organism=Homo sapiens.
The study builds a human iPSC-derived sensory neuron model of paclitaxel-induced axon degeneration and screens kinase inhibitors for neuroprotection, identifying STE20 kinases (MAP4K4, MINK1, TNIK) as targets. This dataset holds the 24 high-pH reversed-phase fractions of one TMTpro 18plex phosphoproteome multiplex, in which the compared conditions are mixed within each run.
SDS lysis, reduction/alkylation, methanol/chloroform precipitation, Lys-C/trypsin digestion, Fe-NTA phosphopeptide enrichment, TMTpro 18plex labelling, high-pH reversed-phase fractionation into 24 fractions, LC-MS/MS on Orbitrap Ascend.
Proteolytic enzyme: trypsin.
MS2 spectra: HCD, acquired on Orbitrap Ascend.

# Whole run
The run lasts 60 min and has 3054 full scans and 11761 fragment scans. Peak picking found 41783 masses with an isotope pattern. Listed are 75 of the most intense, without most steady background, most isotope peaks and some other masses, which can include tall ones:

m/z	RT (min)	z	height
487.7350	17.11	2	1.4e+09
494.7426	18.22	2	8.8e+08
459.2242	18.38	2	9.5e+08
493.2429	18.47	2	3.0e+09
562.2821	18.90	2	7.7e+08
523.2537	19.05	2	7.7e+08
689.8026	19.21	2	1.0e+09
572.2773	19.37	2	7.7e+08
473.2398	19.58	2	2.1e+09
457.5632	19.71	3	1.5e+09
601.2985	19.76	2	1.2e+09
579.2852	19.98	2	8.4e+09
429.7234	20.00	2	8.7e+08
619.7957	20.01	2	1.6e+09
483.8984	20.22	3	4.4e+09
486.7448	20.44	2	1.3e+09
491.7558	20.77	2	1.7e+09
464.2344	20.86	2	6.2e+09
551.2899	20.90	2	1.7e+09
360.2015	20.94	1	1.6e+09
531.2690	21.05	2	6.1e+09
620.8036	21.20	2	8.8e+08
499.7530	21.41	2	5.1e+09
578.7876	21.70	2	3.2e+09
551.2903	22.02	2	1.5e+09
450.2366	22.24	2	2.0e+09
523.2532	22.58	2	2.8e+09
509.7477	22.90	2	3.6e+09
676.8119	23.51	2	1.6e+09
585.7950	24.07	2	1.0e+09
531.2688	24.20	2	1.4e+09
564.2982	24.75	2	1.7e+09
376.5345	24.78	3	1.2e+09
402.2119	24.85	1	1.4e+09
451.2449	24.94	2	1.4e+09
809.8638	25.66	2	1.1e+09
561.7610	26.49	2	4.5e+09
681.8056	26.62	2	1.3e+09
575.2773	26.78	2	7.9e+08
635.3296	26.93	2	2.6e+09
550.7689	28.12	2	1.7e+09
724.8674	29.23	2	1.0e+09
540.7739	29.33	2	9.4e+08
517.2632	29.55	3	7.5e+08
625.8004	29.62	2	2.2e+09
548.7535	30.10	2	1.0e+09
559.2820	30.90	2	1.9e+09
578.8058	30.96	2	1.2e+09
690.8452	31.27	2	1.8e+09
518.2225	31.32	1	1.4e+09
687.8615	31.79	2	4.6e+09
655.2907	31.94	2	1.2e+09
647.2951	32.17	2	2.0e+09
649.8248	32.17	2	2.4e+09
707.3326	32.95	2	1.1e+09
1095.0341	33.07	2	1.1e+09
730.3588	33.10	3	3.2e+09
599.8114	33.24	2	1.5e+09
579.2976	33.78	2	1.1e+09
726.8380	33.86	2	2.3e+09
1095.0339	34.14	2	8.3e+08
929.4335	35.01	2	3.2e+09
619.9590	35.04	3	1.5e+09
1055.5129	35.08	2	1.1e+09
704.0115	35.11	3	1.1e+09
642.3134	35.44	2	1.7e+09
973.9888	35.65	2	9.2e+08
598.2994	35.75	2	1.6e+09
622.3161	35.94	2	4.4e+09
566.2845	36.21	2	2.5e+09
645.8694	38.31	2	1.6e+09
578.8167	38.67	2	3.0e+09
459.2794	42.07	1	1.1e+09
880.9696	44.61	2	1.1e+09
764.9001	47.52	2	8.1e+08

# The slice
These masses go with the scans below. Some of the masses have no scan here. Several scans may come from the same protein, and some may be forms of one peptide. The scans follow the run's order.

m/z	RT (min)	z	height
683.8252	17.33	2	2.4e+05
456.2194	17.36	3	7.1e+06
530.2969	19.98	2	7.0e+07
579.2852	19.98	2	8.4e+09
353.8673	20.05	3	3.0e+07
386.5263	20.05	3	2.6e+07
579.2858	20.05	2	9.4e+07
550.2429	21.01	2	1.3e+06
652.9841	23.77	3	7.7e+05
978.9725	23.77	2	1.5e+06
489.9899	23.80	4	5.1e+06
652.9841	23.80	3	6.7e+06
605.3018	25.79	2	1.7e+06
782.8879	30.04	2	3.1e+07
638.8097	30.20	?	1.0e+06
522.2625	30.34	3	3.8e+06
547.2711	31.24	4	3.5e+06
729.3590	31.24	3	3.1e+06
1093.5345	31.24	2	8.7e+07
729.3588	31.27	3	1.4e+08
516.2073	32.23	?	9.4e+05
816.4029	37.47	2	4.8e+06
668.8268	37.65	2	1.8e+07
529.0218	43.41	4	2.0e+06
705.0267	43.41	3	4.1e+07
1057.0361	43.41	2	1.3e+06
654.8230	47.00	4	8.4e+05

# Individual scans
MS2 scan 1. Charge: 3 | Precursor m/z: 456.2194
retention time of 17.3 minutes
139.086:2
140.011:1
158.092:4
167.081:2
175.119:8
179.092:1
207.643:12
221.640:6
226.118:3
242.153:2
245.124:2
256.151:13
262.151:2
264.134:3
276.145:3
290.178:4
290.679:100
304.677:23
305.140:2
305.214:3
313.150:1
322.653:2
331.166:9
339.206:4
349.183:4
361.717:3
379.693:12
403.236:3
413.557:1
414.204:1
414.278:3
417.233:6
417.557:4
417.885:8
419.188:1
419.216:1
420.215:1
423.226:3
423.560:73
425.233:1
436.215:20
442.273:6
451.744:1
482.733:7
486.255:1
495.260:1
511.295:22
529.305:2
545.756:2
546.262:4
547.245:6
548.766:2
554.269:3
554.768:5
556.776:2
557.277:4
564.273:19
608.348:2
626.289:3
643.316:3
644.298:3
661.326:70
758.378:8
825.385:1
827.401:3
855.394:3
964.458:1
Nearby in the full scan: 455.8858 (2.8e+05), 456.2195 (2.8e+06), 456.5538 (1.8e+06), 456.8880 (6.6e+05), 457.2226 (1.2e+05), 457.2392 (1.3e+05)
Marked peaks: 423.560 is prec-H3PO4+++, 661.326 is y6, 304.677 is b3-H3PO4++, 511.295 is b2-H3PO4, 436.215 is y4, 564.273 is y5, 256.151 is b2-H3PO4++, 379.693 is y7++, 331.166 is y6++, 758.378 is y7, 175.119 is y1, 442.273 is b1, 547.245 is y5-NH3, 417.233 is b5-H3PO4++, 221.640 is b1++, 546.262 is y5-H2O, 158.092 is y1-NH3, 349.183 is y3, 414.278 is a1, 643.316 is y6-H2O, 305.214 is cleaved tag, 226.118 is PQ internal, 644.298 is y6-NH3, 827.401 is y8-H3PO4, 245.124 is y2-NH3, 608.348 is b3-H3PO4, 262.151 is y2, 305.140 is b2++, 322.653 is y6-NH3++, 419.188 is y4-NH3, 313.150 is PQS internal, 414.204 is y8-H3PO4++
Likeliest peptide: (tmtpro)-HS(ph)PPQSSSR
Conf.: very strong

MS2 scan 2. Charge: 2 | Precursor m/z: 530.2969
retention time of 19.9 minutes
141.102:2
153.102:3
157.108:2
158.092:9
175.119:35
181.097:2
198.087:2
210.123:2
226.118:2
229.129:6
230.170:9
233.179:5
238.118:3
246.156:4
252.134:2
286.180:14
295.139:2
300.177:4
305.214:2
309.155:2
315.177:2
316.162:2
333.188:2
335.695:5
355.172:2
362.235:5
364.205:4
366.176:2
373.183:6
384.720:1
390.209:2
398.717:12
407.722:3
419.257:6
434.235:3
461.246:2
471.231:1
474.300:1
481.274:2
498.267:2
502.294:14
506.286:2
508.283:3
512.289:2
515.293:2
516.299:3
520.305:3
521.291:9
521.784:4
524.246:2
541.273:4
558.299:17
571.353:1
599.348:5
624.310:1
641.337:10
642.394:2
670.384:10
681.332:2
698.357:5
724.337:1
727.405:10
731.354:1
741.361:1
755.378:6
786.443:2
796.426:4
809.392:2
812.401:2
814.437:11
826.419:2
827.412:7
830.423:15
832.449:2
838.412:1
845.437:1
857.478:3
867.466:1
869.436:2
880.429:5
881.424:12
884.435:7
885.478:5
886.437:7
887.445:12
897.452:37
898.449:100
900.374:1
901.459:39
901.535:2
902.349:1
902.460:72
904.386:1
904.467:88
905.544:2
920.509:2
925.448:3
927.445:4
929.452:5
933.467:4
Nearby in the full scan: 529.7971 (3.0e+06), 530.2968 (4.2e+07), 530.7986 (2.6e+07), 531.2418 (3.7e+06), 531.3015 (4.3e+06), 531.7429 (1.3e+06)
Marked peaks: 175.119 is y1, 398.717 is b5-H2O++, 814.437 is b5, 670.384 is b3, 727.405 is b4, 158.092 is y1-NH3, 521.291 is prec-H2O++, 229.129 is y2-NH3, 373.183 is y4-NH3, 885.478 is b6, 364.205 is b4++, 246.156 is y2, 796.426 is b5-H2O, 521.784 is prec-NH3++, 434.235 is b6-H2O++, 407.722 is b5++, 857.478 is a6, 305.214 is cleaved tag, 642.394 is a3, 316.162 is y3-NH3, 333.188 is y3, 786.443 is a5, 157.108 is y1-H2O, 315.177 is y3-H2O, 390.209 is y4, 867.466 is b6-H2O
Likeliest peptide: (tmtpro)-HDLGSAR
Conf.: strong

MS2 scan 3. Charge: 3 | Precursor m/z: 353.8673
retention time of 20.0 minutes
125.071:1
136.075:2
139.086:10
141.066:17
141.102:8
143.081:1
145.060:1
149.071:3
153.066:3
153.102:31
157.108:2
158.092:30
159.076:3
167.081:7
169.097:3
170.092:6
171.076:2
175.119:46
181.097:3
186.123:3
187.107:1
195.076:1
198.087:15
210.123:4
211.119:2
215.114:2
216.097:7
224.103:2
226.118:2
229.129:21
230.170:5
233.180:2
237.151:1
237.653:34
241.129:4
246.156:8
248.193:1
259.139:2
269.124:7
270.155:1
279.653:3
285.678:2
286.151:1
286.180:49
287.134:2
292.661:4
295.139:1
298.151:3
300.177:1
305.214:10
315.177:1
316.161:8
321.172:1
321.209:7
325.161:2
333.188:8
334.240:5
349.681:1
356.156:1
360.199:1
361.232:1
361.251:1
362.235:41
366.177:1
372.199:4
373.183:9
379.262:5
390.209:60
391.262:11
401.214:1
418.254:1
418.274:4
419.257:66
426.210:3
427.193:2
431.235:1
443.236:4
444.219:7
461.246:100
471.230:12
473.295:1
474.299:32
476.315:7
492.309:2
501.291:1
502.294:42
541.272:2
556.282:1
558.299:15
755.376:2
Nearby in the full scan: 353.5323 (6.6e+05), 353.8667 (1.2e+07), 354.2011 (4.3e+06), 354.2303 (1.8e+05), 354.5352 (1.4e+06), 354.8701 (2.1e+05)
Marked peaks: 461.246 is y5, 419.257 is b2, 390.209 is y4, 175.119 is y1, 502.294 is b3, 362.235 is b1, 474.299 is a3, 153.102 is T(-h2o)P-CO internal, 158.092 is y1-NH3, 229.129 is y2-NH3, 141.066 is GT(-h2o) internal, 198.087 is AGS-H2O internal, 558.299 is y6, 391.262 is a2, 305.214 is cleaved tag, 373.183 is y4-NH3, 333.188 is y3, 316.161 is y3-NH3, 246.156 is y2, 141.102 is PA-CO internal, 216.097 is AGS internal, 444.219 is y5-NH3, 334.240 is a1, 443.236 is y5-H2O, 372.199 is y4-H2O, 159.076 is SA internal, 279.653 is y6++, 169.097 is PA internal, 181.097 is T(-h2o)P internal, 287.134 is AGSA internal, 157.108 is y1-H2O, 541.272 is y6-NH3, 226.118 is PAG internal, 145.060 is GS internal, 349.681 is y8++, 315.177 is y3-H2O, 321.172 is y7++
Likeliest peptide: (tmtpro)-GGT(-h2o)PAGSAR
Conf.: strong

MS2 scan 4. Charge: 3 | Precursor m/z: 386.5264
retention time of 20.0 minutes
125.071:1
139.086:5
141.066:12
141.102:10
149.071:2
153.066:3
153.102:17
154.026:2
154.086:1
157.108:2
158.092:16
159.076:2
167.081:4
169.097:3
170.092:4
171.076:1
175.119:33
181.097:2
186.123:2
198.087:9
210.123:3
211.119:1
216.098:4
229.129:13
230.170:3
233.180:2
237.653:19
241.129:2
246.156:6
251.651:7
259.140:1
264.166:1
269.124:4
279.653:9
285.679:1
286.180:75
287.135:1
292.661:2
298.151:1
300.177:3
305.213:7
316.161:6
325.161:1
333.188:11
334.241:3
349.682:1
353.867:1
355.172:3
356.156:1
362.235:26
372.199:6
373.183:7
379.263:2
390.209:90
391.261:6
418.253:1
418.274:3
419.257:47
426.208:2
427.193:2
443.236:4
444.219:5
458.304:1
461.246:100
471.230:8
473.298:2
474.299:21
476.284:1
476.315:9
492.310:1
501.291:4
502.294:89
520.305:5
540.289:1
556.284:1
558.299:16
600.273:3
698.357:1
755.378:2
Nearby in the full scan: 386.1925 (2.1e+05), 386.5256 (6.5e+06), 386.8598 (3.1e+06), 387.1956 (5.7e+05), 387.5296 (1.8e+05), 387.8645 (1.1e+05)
Compared with scan 3, this peptide measures about 97.98 Da heavier. Shared peaks include scan 3's b2, y1, y2, y3, y4, y5, y6 and y6++. Moved by the same mass: that scan's b3 to 600.273.
Marked peaks: 461.246 is y5, 390.209 is y4, 502.294 is b3-H3PO4, 419.257 is b2, 175.119 is y1, 362.235 is b1, 158.092 is y1-NH3, 558.299 is y6, 229.129 is y2-NH3, 141.066 is SA-H2O internal, 333.188 is y3, 141.102 is PA-CO internal, 198.087 is AGS-H2O internal, 279.653 is y6++, 373.183 is y4-NH3, 305.213 is cleaved tag, 391.261 is a2, 246.156 is y2, 316.161 is y3-NH3, 372.199 is y4-H2O, 444.219 is y5-NH3, 443.236 is y5-H2O, 216.098 is AGS internal, 600.273 is b3, 169.097 is PA internal, 334.241 is a1, 157.108 is y1-H2O, 159.076 is SA internal, 353.867 is prec-H3PO4+++, 698.357 is y8-H3PO4, 287.135 is AGSA internal, 540.289 is y6-H2O, 349.682 is y8-H3PO4++
Likeliest peptide: (tmtpro)-GGT(ph)PAGSAR
Conf.: very strong

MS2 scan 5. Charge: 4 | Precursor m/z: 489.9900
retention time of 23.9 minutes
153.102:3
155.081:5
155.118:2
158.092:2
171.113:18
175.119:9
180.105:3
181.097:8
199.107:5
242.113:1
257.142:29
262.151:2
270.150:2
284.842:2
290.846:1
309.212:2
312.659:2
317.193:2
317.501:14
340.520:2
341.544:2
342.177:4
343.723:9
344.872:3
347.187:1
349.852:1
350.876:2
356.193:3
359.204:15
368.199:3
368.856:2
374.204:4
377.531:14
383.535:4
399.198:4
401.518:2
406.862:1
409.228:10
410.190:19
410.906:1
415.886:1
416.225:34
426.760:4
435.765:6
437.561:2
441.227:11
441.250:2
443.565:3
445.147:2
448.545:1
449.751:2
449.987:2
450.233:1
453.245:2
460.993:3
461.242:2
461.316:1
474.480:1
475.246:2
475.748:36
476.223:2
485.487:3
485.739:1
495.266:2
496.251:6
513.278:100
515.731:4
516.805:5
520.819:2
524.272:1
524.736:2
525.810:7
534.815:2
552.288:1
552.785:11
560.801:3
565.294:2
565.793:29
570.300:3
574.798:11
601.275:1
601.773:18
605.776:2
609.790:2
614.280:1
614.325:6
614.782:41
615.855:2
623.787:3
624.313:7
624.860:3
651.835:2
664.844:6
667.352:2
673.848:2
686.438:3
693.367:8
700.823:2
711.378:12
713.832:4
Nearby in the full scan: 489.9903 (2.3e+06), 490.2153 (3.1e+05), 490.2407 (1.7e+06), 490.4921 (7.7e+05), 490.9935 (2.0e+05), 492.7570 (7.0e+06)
Marked peaks: 513.278 is y5, 614.782 is b7-H2O++, 475.748 is b5-H3PO4++, 416.225 is y4, 257.142 is y5++, 171.113 is PT-CO internal, 359.204 is y3, 711.378 is y7, 574.798 is b7-H3PO4++, 343.723 is b3-H3PO4++, 175.119 is y1, 181.097 is PT-H2O internal, 693.367 is y7-H2O, 496.251 is y5-NH3, 614.325 is y6, 155.081 is PG internal, 199.107 is PT internal, 713.832 is b9-H2O++, 342.177 is y3-NH3, 399.198 is y4-NH3, 515.731 is b5-H2O++, 623.787 is b7++, 180.105 is y3++, 485.487 is prec-H2O++++, 356.193 is y7++, 686.438 is b3-H3PO4, 673.848 is b9-H3PO4++, 309.212 is b2++, 495.266 is y5-H2O, 158.092 is y1-NH3, 524.736 is b5++, 262.151 is y2, 485.739 is prec-H2O++++ M+1, 450.233 is PTPGP internal, 242.113 is GPS internal, 448.545 is b8+++, 524.272 is b6-H3PO4++, 347.187 is y7-H2O++, 461.316 is b1
Likeliest peptide: (tmtpro)-RRS(ph)PS(ph)PTPTPGPSR
Conf.: strong
Alternative assignments: (tmtpro)-RRS(ph)PSPT(ph)PTPGPSR - very weak

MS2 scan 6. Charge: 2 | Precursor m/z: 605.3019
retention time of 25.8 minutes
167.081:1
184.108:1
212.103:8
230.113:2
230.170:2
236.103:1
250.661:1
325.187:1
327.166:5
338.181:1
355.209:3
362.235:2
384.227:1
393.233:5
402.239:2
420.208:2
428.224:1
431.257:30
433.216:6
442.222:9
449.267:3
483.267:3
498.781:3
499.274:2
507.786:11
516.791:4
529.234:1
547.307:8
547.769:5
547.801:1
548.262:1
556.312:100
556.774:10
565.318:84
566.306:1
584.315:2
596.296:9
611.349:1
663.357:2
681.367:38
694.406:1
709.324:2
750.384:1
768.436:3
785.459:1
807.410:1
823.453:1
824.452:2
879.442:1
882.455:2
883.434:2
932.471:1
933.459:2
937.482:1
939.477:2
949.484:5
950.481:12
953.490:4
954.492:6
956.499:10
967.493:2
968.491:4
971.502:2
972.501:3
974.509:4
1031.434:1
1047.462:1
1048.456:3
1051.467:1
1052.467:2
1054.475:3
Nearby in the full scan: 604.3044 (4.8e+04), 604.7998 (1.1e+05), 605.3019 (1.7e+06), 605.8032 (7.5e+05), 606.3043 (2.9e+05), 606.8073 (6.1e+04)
Marked peaks: 556.312 is prec-H3PO4++, 681.367 is y6, 431.257 is b2-H3PO4, 442.222 is b5++, 596.296 is prec-H2O++, 212.103 is y2-H2O, 433.216 is b5-H2O++, 393.233 is b5-H3PO4++, 547.769 is b7++, 327.166 is y3, 498.781 is b7-H3PO4++, 355.209 is PTR internal, 483.267 is y4, 584.315 is y5, 883.434 is b5, 362.235 is b1, 709.324 is b4-H2O, 230.113 is y2, 663.357 is y6-H2O, 566.306 is y5-H2O, 529.234 is b2, 785.459 is b5-H3PO4, 750.384 is y7-H3PO4
Likeliest peptide: (tmtpro)-GS(ph)PTRPNP
Conf.: very strong

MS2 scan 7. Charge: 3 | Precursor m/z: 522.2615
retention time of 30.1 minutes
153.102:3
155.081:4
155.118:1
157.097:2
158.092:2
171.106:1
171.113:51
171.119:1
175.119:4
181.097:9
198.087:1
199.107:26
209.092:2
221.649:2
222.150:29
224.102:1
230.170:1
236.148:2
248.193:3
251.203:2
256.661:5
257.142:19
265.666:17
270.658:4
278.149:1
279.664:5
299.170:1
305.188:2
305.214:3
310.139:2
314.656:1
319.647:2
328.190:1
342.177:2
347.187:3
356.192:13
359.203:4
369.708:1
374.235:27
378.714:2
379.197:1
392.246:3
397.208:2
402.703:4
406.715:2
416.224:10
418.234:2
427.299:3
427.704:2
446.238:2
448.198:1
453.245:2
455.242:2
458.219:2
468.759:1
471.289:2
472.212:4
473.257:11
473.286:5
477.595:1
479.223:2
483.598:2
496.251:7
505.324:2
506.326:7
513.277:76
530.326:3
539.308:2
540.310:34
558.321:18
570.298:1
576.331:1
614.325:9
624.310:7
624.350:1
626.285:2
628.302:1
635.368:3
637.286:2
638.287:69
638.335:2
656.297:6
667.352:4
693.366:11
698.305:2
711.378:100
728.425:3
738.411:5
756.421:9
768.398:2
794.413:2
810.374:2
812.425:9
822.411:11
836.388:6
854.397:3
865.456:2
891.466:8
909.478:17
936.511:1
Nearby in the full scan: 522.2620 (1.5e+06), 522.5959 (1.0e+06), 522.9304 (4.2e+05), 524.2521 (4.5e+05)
Compared with scan 5, the neutral mass is about 392.17 Da lighter. Shared peaks include that scan's y1, y3, y4, y5, y5++, y6, y7 and y7++.
Marked peaks: 711.378 is y7, 513.277 is y5, 638.287 is b3-H2O, 171.113 is PT-CO internal, 199.107 is PT internal, 257.142 is y5++, 558.321 is b3-H3PO4, 909.478 is y9, 356.192 is y7++, 693.366 is y7-H2O, 416.224 is y4, 614.325 is y6, 181.097 is PT-H2O internal, 812.425 is y8, 756.421 is b5-H3PO4, 891.466 is y9-H2O, 496.251 is y5-NH3, 836.388 is b5-H2O, 656.297 is b3, 155.081 is PG internal, 359.203 is y3, 175.119 is y1, 472.212 is b1, 854.397 is b5, 305.214 is cleaved tag, 347.187 is y7-H2O++, 446.238 is y9-H2O++, 471.289 is b2-H3PO4, 794.413 is y8-H2O, 342.177 is y3-NH3, 397.208 is PTPT internal, 455.242 is y9++, 158.092 is y1-NH3, 406.715 is y8++, 628.302 is a3
Likeliest peptide: (tmtpro)-S(ph)PSPTPTPGPSR
Conf.: very strong

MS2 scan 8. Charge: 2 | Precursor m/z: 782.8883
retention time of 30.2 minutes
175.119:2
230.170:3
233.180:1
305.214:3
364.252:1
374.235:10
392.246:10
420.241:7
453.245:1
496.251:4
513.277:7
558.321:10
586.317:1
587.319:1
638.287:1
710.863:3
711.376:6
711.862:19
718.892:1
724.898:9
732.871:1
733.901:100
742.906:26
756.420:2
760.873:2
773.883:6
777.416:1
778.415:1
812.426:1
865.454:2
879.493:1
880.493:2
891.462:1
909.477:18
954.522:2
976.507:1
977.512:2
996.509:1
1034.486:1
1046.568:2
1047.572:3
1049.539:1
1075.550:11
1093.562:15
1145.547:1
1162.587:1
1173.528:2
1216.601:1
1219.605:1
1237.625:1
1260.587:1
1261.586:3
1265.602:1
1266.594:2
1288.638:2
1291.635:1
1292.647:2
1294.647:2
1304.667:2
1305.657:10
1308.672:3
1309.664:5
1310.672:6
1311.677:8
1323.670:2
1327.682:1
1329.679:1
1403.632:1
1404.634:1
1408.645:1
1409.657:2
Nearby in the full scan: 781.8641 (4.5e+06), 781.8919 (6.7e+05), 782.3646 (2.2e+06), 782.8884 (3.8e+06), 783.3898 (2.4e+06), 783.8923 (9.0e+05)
The same neutral mass as scan 7, at another charge and at about the same time. The peaks in common include scan 7's y1, y5, y7, y8 and y9.
Marked peaks: 733.901 is prec-H3PO4++, 909.477 is y9, 1093.562 is y11, 1075.550 is y11-H2O, 558.321 is b3-H3PO4, 513.277 is y5, 711.376 is y7, 773.883 is prec-H2O++, 496.251 is y5-NH3, 305.214 is cleaved tag, 954.522 is b7-H3PO4, 175.119 is y1, 756.420 is b5-H3PO4, 891.462 is y9-H2O, 638.287 is b3-H2O, 1034.486 is b7-H2O, 812.426 is y8, 996.509 is y10
Likeliest peptide: (tmtpro)-S(ph)PSPTPTPGPSR
Conf.: strong
Alternative assignments: (tmtpro)-SPS(ph)PTPTPGPSR - very weak

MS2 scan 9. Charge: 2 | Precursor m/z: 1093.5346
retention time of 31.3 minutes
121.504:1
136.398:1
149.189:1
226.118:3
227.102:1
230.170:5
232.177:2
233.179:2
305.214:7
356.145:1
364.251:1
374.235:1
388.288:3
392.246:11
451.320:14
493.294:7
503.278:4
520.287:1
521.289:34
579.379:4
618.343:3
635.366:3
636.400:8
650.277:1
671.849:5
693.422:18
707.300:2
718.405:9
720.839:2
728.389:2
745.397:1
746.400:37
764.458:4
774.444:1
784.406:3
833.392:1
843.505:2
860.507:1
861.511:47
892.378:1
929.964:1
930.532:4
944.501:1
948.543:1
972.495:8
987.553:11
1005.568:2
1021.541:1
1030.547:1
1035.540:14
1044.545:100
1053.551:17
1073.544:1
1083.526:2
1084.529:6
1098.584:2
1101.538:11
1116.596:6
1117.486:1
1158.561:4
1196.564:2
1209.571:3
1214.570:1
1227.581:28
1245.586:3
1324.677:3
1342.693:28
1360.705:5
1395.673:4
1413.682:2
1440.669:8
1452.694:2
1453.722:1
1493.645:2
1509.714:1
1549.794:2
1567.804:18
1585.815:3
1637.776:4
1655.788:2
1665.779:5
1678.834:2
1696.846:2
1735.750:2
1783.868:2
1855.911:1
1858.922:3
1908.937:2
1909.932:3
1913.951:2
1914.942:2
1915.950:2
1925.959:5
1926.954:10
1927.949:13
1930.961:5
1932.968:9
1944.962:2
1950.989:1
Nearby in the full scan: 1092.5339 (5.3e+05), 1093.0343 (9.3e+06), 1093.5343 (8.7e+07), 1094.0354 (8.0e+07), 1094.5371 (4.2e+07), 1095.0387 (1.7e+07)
Marked peaks: 1044.545 is prec-H3PO4++, 861.511 is y6, 746.400 is b4, 521.289 is b2, 1227.581 is b9-H3PO4, 1342.693 is y11-H3PO4, 1567.804 is y13-H3PO4, 693.422 is y4, 451.320 is y1, 987.553 is y8-H3PO4, 1101.538 is b7, 392.246 is b1, 718.405 is a4, 636.400 is y3, 1440.669 is y11, 972.495 is b6, 493.294 is a2, 305.214 is cleaved tag, 1116.596 is y9-H3PO4, 1084.529 is prec-H2O++, 671.849 is y11-H3PO4++, 1665.779 is y13, 1395.673 is b11-H3PO4, 1637.776 is b14-H3PO4, 579.379 is y2, 1158.561 is b8, 930.532 is y7-H3PO4, 764.458 is y5, 503.278 is b2-H2O, 784.406 is y13-H3PO4++, 618.343 is b3, 226.118 is PQ internal, 1452.694 is b12-H3PO4, 728.389 is b4-H2O, 1493.645 is b11, 1696.846 is y14-H3PO4, 1196.564 is y9-H2O, 720.839 is y11++, 1735.750 is b14, 1083.526 is b7-H2O, 1073.544 is a7, 1509.714 is b13-H3PO4, 944.501 is a6, 356.145 is PEE internal, 1214.570 is y9, 364.251 is a1, 227.102 is EP internal, 833.392 is y13++
Likeliest peptide: (tmtpro)-SEPQPEEGS(ph)PAGGQK(tmtpro)
Conf.: very strong

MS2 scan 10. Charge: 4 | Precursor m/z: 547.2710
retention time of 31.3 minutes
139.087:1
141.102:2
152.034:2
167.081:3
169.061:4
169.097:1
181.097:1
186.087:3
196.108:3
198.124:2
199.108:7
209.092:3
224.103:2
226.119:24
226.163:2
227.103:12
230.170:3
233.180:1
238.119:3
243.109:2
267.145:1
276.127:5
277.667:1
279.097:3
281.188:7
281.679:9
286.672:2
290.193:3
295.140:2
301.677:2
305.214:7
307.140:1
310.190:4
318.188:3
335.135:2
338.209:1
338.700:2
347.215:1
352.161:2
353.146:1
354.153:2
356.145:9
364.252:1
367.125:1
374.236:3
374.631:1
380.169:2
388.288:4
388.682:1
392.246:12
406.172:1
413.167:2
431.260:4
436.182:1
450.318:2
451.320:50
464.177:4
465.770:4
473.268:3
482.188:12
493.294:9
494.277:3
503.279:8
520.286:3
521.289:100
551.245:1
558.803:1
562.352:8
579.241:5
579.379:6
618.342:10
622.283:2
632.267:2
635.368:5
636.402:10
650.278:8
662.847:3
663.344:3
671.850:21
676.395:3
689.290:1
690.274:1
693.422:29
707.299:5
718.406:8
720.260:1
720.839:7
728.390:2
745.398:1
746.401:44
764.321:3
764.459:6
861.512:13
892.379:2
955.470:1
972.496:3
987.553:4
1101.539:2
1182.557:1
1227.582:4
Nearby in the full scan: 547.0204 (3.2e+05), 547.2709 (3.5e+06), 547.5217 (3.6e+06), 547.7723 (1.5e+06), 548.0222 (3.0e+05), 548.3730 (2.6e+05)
The same neutral mass as scan 9, in a different charge state and at about the same time. The peaks in common include that scan's b7, y1, y2, y3, y4, y5, y6 and y11++.
Marked peaks: 521.289 is b2, 451.320 is y1, 746.401 is b4, 693.422 is y4, 226.119 is PQ internal, 671.850 is y11-H3PO4++, 861.512 is y6, 227.103 is EP internal, 392.246 is b1, 618.342 is b3, 636.402 is y3, 493.294 is a2, 356.145 is PEE internal, 281.679 is y2-NH3++, 562.352 is y2-NH3, 718.406 is a4, 503.279 is b2-H2O, 305.214 is cleaved tag, 720.839 is y11++, 199.108 is EP-CO internal, 764.459 is y5, 579.379 is y2, 465.770 is y7-H3PO4++, 310.190 is y3-NH3++, 431.260 is y6++, 1227.582 is b9-H3PO4, 987.553 is y8-H3PO4, 676.395 is y4-NH3, 186.087 is GQ internal, 290.193 is y2++, 972.496 is b6, 494.277 is y8-H3PO4++, 209.092 is EP-H2O internal, 243.109 is GGQ internal, 728.390 is b4-H2O, 1101.539 is b7, 141.102 is PA-CO internal, 338.700 is y4-NH3++, 413.167 is PEEG internal, 226.163 is y1++, 198.124 is PQ-CO internal, 955.470 is b6-NH3, 558.803 is y9-H3PO4++, 364.252 is a1, 169.097 is PA internal, 347.215 is y4++
Likeliest peptide: (tmtpro)-SEPQPEEGS(ph)PAGGQK(tmtpro)
Conf.: very strong

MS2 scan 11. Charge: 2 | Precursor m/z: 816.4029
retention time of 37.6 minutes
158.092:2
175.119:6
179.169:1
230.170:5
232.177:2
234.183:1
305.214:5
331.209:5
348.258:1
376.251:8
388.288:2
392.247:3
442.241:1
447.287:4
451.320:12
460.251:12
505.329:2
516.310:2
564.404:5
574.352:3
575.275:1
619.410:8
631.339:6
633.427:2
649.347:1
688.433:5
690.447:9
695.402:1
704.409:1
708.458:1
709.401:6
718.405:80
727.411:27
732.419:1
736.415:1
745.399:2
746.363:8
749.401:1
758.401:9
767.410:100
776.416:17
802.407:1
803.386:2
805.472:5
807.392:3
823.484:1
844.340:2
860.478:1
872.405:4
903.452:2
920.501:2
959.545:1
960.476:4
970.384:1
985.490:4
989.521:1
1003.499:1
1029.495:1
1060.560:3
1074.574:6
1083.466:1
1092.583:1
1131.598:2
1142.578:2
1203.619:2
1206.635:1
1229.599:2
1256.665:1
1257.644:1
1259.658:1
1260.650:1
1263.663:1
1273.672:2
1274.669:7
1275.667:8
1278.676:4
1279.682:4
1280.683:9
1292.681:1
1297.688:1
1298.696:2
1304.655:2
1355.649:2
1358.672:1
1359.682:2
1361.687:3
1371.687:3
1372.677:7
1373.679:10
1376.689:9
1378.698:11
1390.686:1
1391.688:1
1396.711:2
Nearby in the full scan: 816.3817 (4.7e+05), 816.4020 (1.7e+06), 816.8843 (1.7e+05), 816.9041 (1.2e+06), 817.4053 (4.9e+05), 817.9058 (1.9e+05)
Marked peaks: 767.410 is prec-H3PO4++, 460.251 is y4, 1074.574 is b8-H3PO4, 175.119 is y1, 331.209 is y3, 305.214 is cleaved tag, 960.476 is y9, 807.392 is prec-H2O++, 574.352 is b3-H3PO4, 392.247 is b1, 1142.578 is y11-H3PO4, 1203.619 is b9-H3PO4, 903.452 is y8, 158.092 is y1-NH3, 505.329 is b2, 802.407 is y7, 1029.495 is y10-H3PO4, 1260.650 is b10-H3PO4, 442.241 is y4-H2O, 575.275 is y5, 860.478 is b6-H3PO4, 732.419 is b5-H3PO4, 959.545 is b7-H3PO4
Likeliest peptide: (tmtpro)-SLS(ph)GTQVDEGVR
Conf.: very strong

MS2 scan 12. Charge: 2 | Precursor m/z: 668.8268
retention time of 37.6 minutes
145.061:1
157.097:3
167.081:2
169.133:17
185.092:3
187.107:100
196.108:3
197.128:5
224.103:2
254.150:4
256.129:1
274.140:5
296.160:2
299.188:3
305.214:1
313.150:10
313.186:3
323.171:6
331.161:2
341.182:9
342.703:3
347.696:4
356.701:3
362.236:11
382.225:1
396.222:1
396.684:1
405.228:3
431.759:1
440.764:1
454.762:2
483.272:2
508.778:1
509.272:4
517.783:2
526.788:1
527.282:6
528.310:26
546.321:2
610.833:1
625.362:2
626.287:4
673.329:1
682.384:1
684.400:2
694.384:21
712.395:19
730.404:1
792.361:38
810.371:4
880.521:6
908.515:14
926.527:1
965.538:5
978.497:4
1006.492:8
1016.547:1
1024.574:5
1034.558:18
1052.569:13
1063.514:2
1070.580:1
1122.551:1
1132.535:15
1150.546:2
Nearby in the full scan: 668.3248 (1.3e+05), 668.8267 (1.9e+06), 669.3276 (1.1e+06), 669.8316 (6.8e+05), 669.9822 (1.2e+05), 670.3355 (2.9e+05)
Marked peaks: 187.107 is y2, 792.361 is b5-H2O, 528.310 is b3-H3PO4, 712.395 is b5-H3PO4, 169.133 is PV-CO internal, 1132.535 is b9-H2O, 908.515 is b7-H3PO4, 1052.569 is b9-H3PO4, 362.236 is b1, 313.150 is y4-H2O, 341.182 is SPVG internal, 1006.492 is b7, 527.282 is y6, 274.140 is y3, 197.128 is PV internal, 965.538 is b8-H3PO4, 626.287 is b3, 509.272 is y6-H2O, 810.371 is b5, 254.150 is PVG internal, 978.497 is a7, 157.097 is VG internal, 185.092 is PS internal, 1063.514 is b8, 1150.546 is b9, 167.081 is PS-H2O internal, 625.362 is b4-H3PO4, 331.161 is y4, 305.214 is cleaved tag, 145.061 is GS internal, 256.129 is y3-H2O, 1122.551 is a9
Likeliest peptide: (tmtpro)-GPS(ph)PSPVGSPA
Conf.: very strong

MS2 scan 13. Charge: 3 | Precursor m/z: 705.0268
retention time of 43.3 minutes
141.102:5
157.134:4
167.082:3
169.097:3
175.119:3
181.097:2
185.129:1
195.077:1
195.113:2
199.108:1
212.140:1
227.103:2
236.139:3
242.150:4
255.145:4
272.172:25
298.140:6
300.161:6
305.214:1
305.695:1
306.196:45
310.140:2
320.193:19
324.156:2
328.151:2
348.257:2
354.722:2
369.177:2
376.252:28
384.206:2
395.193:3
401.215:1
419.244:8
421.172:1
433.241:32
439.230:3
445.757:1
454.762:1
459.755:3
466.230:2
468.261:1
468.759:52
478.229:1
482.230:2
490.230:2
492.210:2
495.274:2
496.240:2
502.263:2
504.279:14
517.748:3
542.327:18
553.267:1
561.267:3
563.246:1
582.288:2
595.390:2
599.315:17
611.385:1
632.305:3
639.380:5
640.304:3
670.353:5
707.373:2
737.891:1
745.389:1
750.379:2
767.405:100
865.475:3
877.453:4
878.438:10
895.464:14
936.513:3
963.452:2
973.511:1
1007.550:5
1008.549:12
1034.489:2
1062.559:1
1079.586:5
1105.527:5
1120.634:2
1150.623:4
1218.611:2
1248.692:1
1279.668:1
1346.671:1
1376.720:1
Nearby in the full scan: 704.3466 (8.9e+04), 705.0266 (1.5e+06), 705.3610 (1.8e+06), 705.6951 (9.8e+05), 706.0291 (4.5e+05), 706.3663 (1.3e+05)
Marked peaks: 767.405 is y7, 376.252 is b1, 272.172 is y2, 542.327 is b3-H3PO4, 599.315 is y5, 895.464 is y8, 1008.549 is y9, 878.438 is y8-NH3, 298.140 is PEA internal, 300.161 is y5++, 670.353 is y6, 639.380 is b4-H3PO4, 1007.550 is b8-H3PO4, 1105.527 is b8, 141.102 is PA-CO internal, 1079.586 is y10, 242.150 is LQ internal, 255.145 is y2-NH3, 157.134 is AL-CO internal, 1150.623 is y11, 877.453 is y8-H2O, 175.119 is y1, 936.513 is b7-H3PO4, 865.475 is b6-H3PO4, 395.193 is PPEA internal, 169.097 is PA internal, 640.304 is b3, 439.230 is y8-H2O++, 348.257 is a1, 328.151 is PTE internal, 582.288 is y5-NH3, 384.206 is y7++, 963.452 is b6, 195.113 is PP internal, 1034.489 is b7, 1120.634 is b9-H3PO4, 310.140 is PTE-H2O internal, 1218.611 is b9, 227.103 is PE internal, 369.177 is PEAA internal, 750.379 is y7-NH3, 502.263 is y4, 496.240 is PAPTE internal, 466.230 is PPEAA internal, 181.097 is PT-H2O internal, 324.156 is PPE internal, 185.129 is AL internal, 199.108 is PT internal, 1248.692 is b10-H3PO4, 1346.671 is b10, 1376.720 is y13, 401.215 is y3, 305.214 is cleaved tag, 1279.668 is y12, 1062.559 is y10-NH3
Likeliest peptide: (tmtpro)-APS(ph)PPEAALQPAPTEPR
Conf.: very strong

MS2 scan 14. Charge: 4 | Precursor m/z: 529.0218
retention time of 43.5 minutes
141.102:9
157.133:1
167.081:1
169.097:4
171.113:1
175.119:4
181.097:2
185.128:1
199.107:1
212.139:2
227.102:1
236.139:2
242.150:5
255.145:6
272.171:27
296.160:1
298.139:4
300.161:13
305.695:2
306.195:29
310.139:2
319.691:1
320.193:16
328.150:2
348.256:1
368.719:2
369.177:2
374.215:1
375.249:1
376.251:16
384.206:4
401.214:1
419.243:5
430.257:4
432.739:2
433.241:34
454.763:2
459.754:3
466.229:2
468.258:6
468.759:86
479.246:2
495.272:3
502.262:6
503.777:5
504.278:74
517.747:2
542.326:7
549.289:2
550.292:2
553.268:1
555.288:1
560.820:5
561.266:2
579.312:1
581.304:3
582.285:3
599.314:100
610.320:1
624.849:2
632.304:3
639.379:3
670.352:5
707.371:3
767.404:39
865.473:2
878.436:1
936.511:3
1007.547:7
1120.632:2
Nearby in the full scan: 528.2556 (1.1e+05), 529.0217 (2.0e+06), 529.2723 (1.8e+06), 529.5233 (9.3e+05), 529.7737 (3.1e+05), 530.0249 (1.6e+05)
The same neutral mass as scan 13, at another charge and at about the same time. Recurring here: scan 13's y2, y3, y4, y5, y5++, y6, y7 and y7++.
Marked peaks: 599.314 is y5, 767.404 is y7, 272.171 is y2, 376.251 is b1, 300.161 is y5++, 141.102 is PA-CO internal, 542.326 is b3-H3PO4, 1007.547 is b8-H3PO4, 255.145 is y2-NH3, 502.262 is y4, 670.352 is y6, 242.150 is LQ internal, 169.097 is PA internal, 175.119 is y1, 298.139 is PEA internal, 384.206 is y7++, 639.379 is b4-H3PO4, 581.304 is y5-H2O, 936.511 is b7-H3PO4, 582.285 is y5-NH3, 369.177 is PEAA internal, 310.139 is PTE-H2O internal, 865.473 is b6-H3PO4, 181.097 is PT-H2O internal, 466.229 is PPEAA internal, 1120.632 is b9-H3PO4, 328.150 is PTE internal, 157.133 is AL-CO internal, 878.436 is y8-NH3, 185.128 is AL internal, 171.113 is PT-CO internal, 401.214 is y3, 579.312 is PPEAAL internal, 199.107 is PT internal, 227.102 is PE internal, 610.320 is PEAALQ internal, 348.256 is a1
Likeliest peptide: (tmtpro)-APS(ph)PPEAALQPAPTEPR
Conf.: very strong

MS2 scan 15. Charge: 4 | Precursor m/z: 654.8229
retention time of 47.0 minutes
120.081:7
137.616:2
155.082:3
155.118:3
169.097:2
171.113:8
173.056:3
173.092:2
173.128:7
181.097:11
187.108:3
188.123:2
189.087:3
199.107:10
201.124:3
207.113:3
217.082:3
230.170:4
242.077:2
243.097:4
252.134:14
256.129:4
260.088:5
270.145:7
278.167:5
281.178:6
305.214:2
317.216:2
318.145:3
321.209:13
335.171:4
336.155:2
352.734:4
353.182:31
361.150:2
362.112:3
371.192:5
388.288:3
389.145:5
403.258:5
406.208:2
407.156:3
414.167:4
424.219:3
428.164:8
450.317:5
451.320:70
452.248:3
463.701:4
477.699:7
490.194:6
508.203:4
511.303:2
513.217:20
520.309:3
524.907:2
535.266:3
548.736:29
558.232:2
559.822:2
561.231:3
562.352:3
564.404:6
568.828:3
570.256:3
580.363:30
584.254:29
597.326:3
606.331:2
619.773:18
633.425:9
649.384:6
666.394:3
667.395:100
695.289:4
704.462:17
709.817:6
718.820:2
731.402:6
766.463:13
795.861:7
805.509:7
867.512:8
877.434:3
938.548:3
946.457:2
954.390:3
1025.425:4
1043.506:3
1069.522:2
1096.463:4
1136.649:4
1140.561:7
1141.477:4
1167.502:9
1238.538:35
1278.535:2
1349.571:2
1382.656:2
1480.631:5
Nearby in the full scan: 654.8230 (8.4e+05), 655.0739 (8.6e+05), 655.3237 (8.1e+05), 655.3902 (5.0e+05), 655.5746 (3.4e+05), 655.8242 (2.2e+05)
Marked peaks: 667.395 is y3, 451.320 is y1, 580.363 is y2, 252.134 is APT-H2O internal, 766.463 is y4, 867.512 is y5, 270.145 is APT internal, 649.384 is y3-H2O, 1480.631 is b14, 371.192 is PTAT internal, 695.289 is PPS(ph)PVH internal, 1136.649 is y8, 243.097 is b2, 362.112 is PPS(ph) internal, 562.352 is y2-H2O, 568.828 is y8++, 938.548 is y6, 558.232 is PPS(ph)PV internal, 559.822 is y8-H2O++, 305.214 is cleaved tag, 1382.656 is b14-H3PO4
Likeliest peptide: (ac)-AEPPS(ph)PVHC(cam)VAAAAPTATVSEK(tmtpro)
Conf.: strong

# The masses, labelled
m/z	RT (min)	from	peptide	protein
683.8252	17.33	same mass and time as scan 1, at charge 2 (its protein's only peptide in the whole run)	(tmtpro)-HS(ph)PPQSSSR	RBM26 (rests on one peptide)
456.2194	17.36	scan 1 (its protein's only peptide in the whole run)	(tmtpro)-HS(ph)PPQSSSR	RBM26 (rests on one peptide)
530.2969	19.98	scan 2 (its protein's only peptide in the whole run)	(tmtpro)-HDLGSAR	SDHD (rests on one peptide)
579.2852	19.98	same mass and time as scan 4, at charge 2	(tmtpro)-GGT(ph)PAGSAR	DPYSL3
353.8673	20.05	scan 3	(tmtpro)-GGT(-h2o)PAGSAR	DPYSL3
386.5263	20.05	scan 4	(tmtpro)-GGT(ph)PAGSAR	DPYSL3
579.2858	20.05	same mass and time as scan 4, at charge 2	(tmtpro)-GGT(ph)PAGSAR	DPYSL3
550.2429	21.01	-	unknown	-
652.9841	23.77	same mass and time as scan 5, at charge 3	(tmtpro)-RRS(ph)PS(ph)PTPTPGPSR (site uncertain)	CENPA
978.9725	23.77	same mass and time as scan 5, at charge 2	(tmtpro)-RRS(ph)PS(ph)PTPTPGPSR (site uncertain)	CENPA
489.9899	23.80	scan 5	(tmtpro)-RRS(ph)PS(ph)PTPTPGPSR (site uncertain)	CENPA
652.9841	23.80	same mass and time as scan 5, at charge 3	(tmtpro)-RRS(ph)PS(ph)PTPTPGPSR (site uncertain)	CENPA
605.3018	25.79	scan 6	(tmtpro)-GS(ph)PTRPNP	DPYSL3
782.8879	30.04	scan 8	(tmtpro)-S(ph)PSPTPTPGPSR (site uncertain)	CENPA
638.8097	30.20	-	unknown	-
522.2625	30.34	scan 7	(tmtpro)-S(ph)PSPTPTPGPSR	CENPA
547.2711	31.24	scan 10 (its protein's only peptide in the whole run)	(tmtpro)-SEPQPEEGS(ph)PAGGQK(tmtpro)	DNMT3A (rests on one peptide)
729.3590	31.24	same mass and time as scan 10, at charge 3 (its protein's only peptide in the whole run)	(tmtpro)-SEPQPEEGS(ph)PAGGQK(tmtpro)	DNMT3A (rests on one peptide)
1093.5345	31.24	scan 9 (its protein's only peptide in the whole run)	(tmtpro)-SEPQPEEGS(ph)PAGGQK(tmtpro)	DNMT3A (rests on one peptide)
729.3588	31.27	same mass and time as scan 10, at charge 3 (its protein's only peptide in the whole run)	(tmtpro)-SEPQPEEGS(ph)PAGGQK(tmtpro)	DNMT3A (rests on one peptide)
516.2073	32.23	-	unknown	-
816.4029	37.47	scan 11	(tmtpro)-SLS(ph)GTQVDEGVR	DPYSL3
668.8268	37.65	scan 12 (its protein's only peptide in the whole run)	(tmtpro)-GPS(ph)PSPVGSPA	ARID1A (rests on one peptide)
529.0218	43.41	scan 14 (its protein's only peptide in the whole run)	(tmtpro)-APS(ph)PPEAALQPAPTEPR	DNAAF2 (rests on one peptide)
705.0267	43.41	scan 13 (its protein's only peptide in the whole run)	(tmtpro)-APS(ph)PPEAALQPAPTEPR	DNAAF2 (rests on one peptide)
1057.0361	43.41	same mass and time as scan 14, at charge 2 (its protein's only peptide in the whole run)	(tmtpro)-APS(ph)PPEAALQPAPTEPR	DNAAF2 (rests on one peptide)
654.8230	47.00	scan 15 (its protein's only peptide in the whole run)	(ac)-AEPPS(ph)PVHC(cam)VAAAAPTATVSEK(tmtpro)	RSBN1L (rests on one peptide)

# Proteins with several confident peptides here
- Scans 3, 4, 6 and 11: 3 peptides of Dihydropyrimidinase-related protein 3 (DPYSL3, Q14195). These scans cover residues 512-528 and 539-550 of its 570 residues.
- Scans 5, 7 and 8: 2 peptides of Histone H3-like centromeric protein A (CENPA, P49450). These scans cover residues 15-28 of its 140 residues.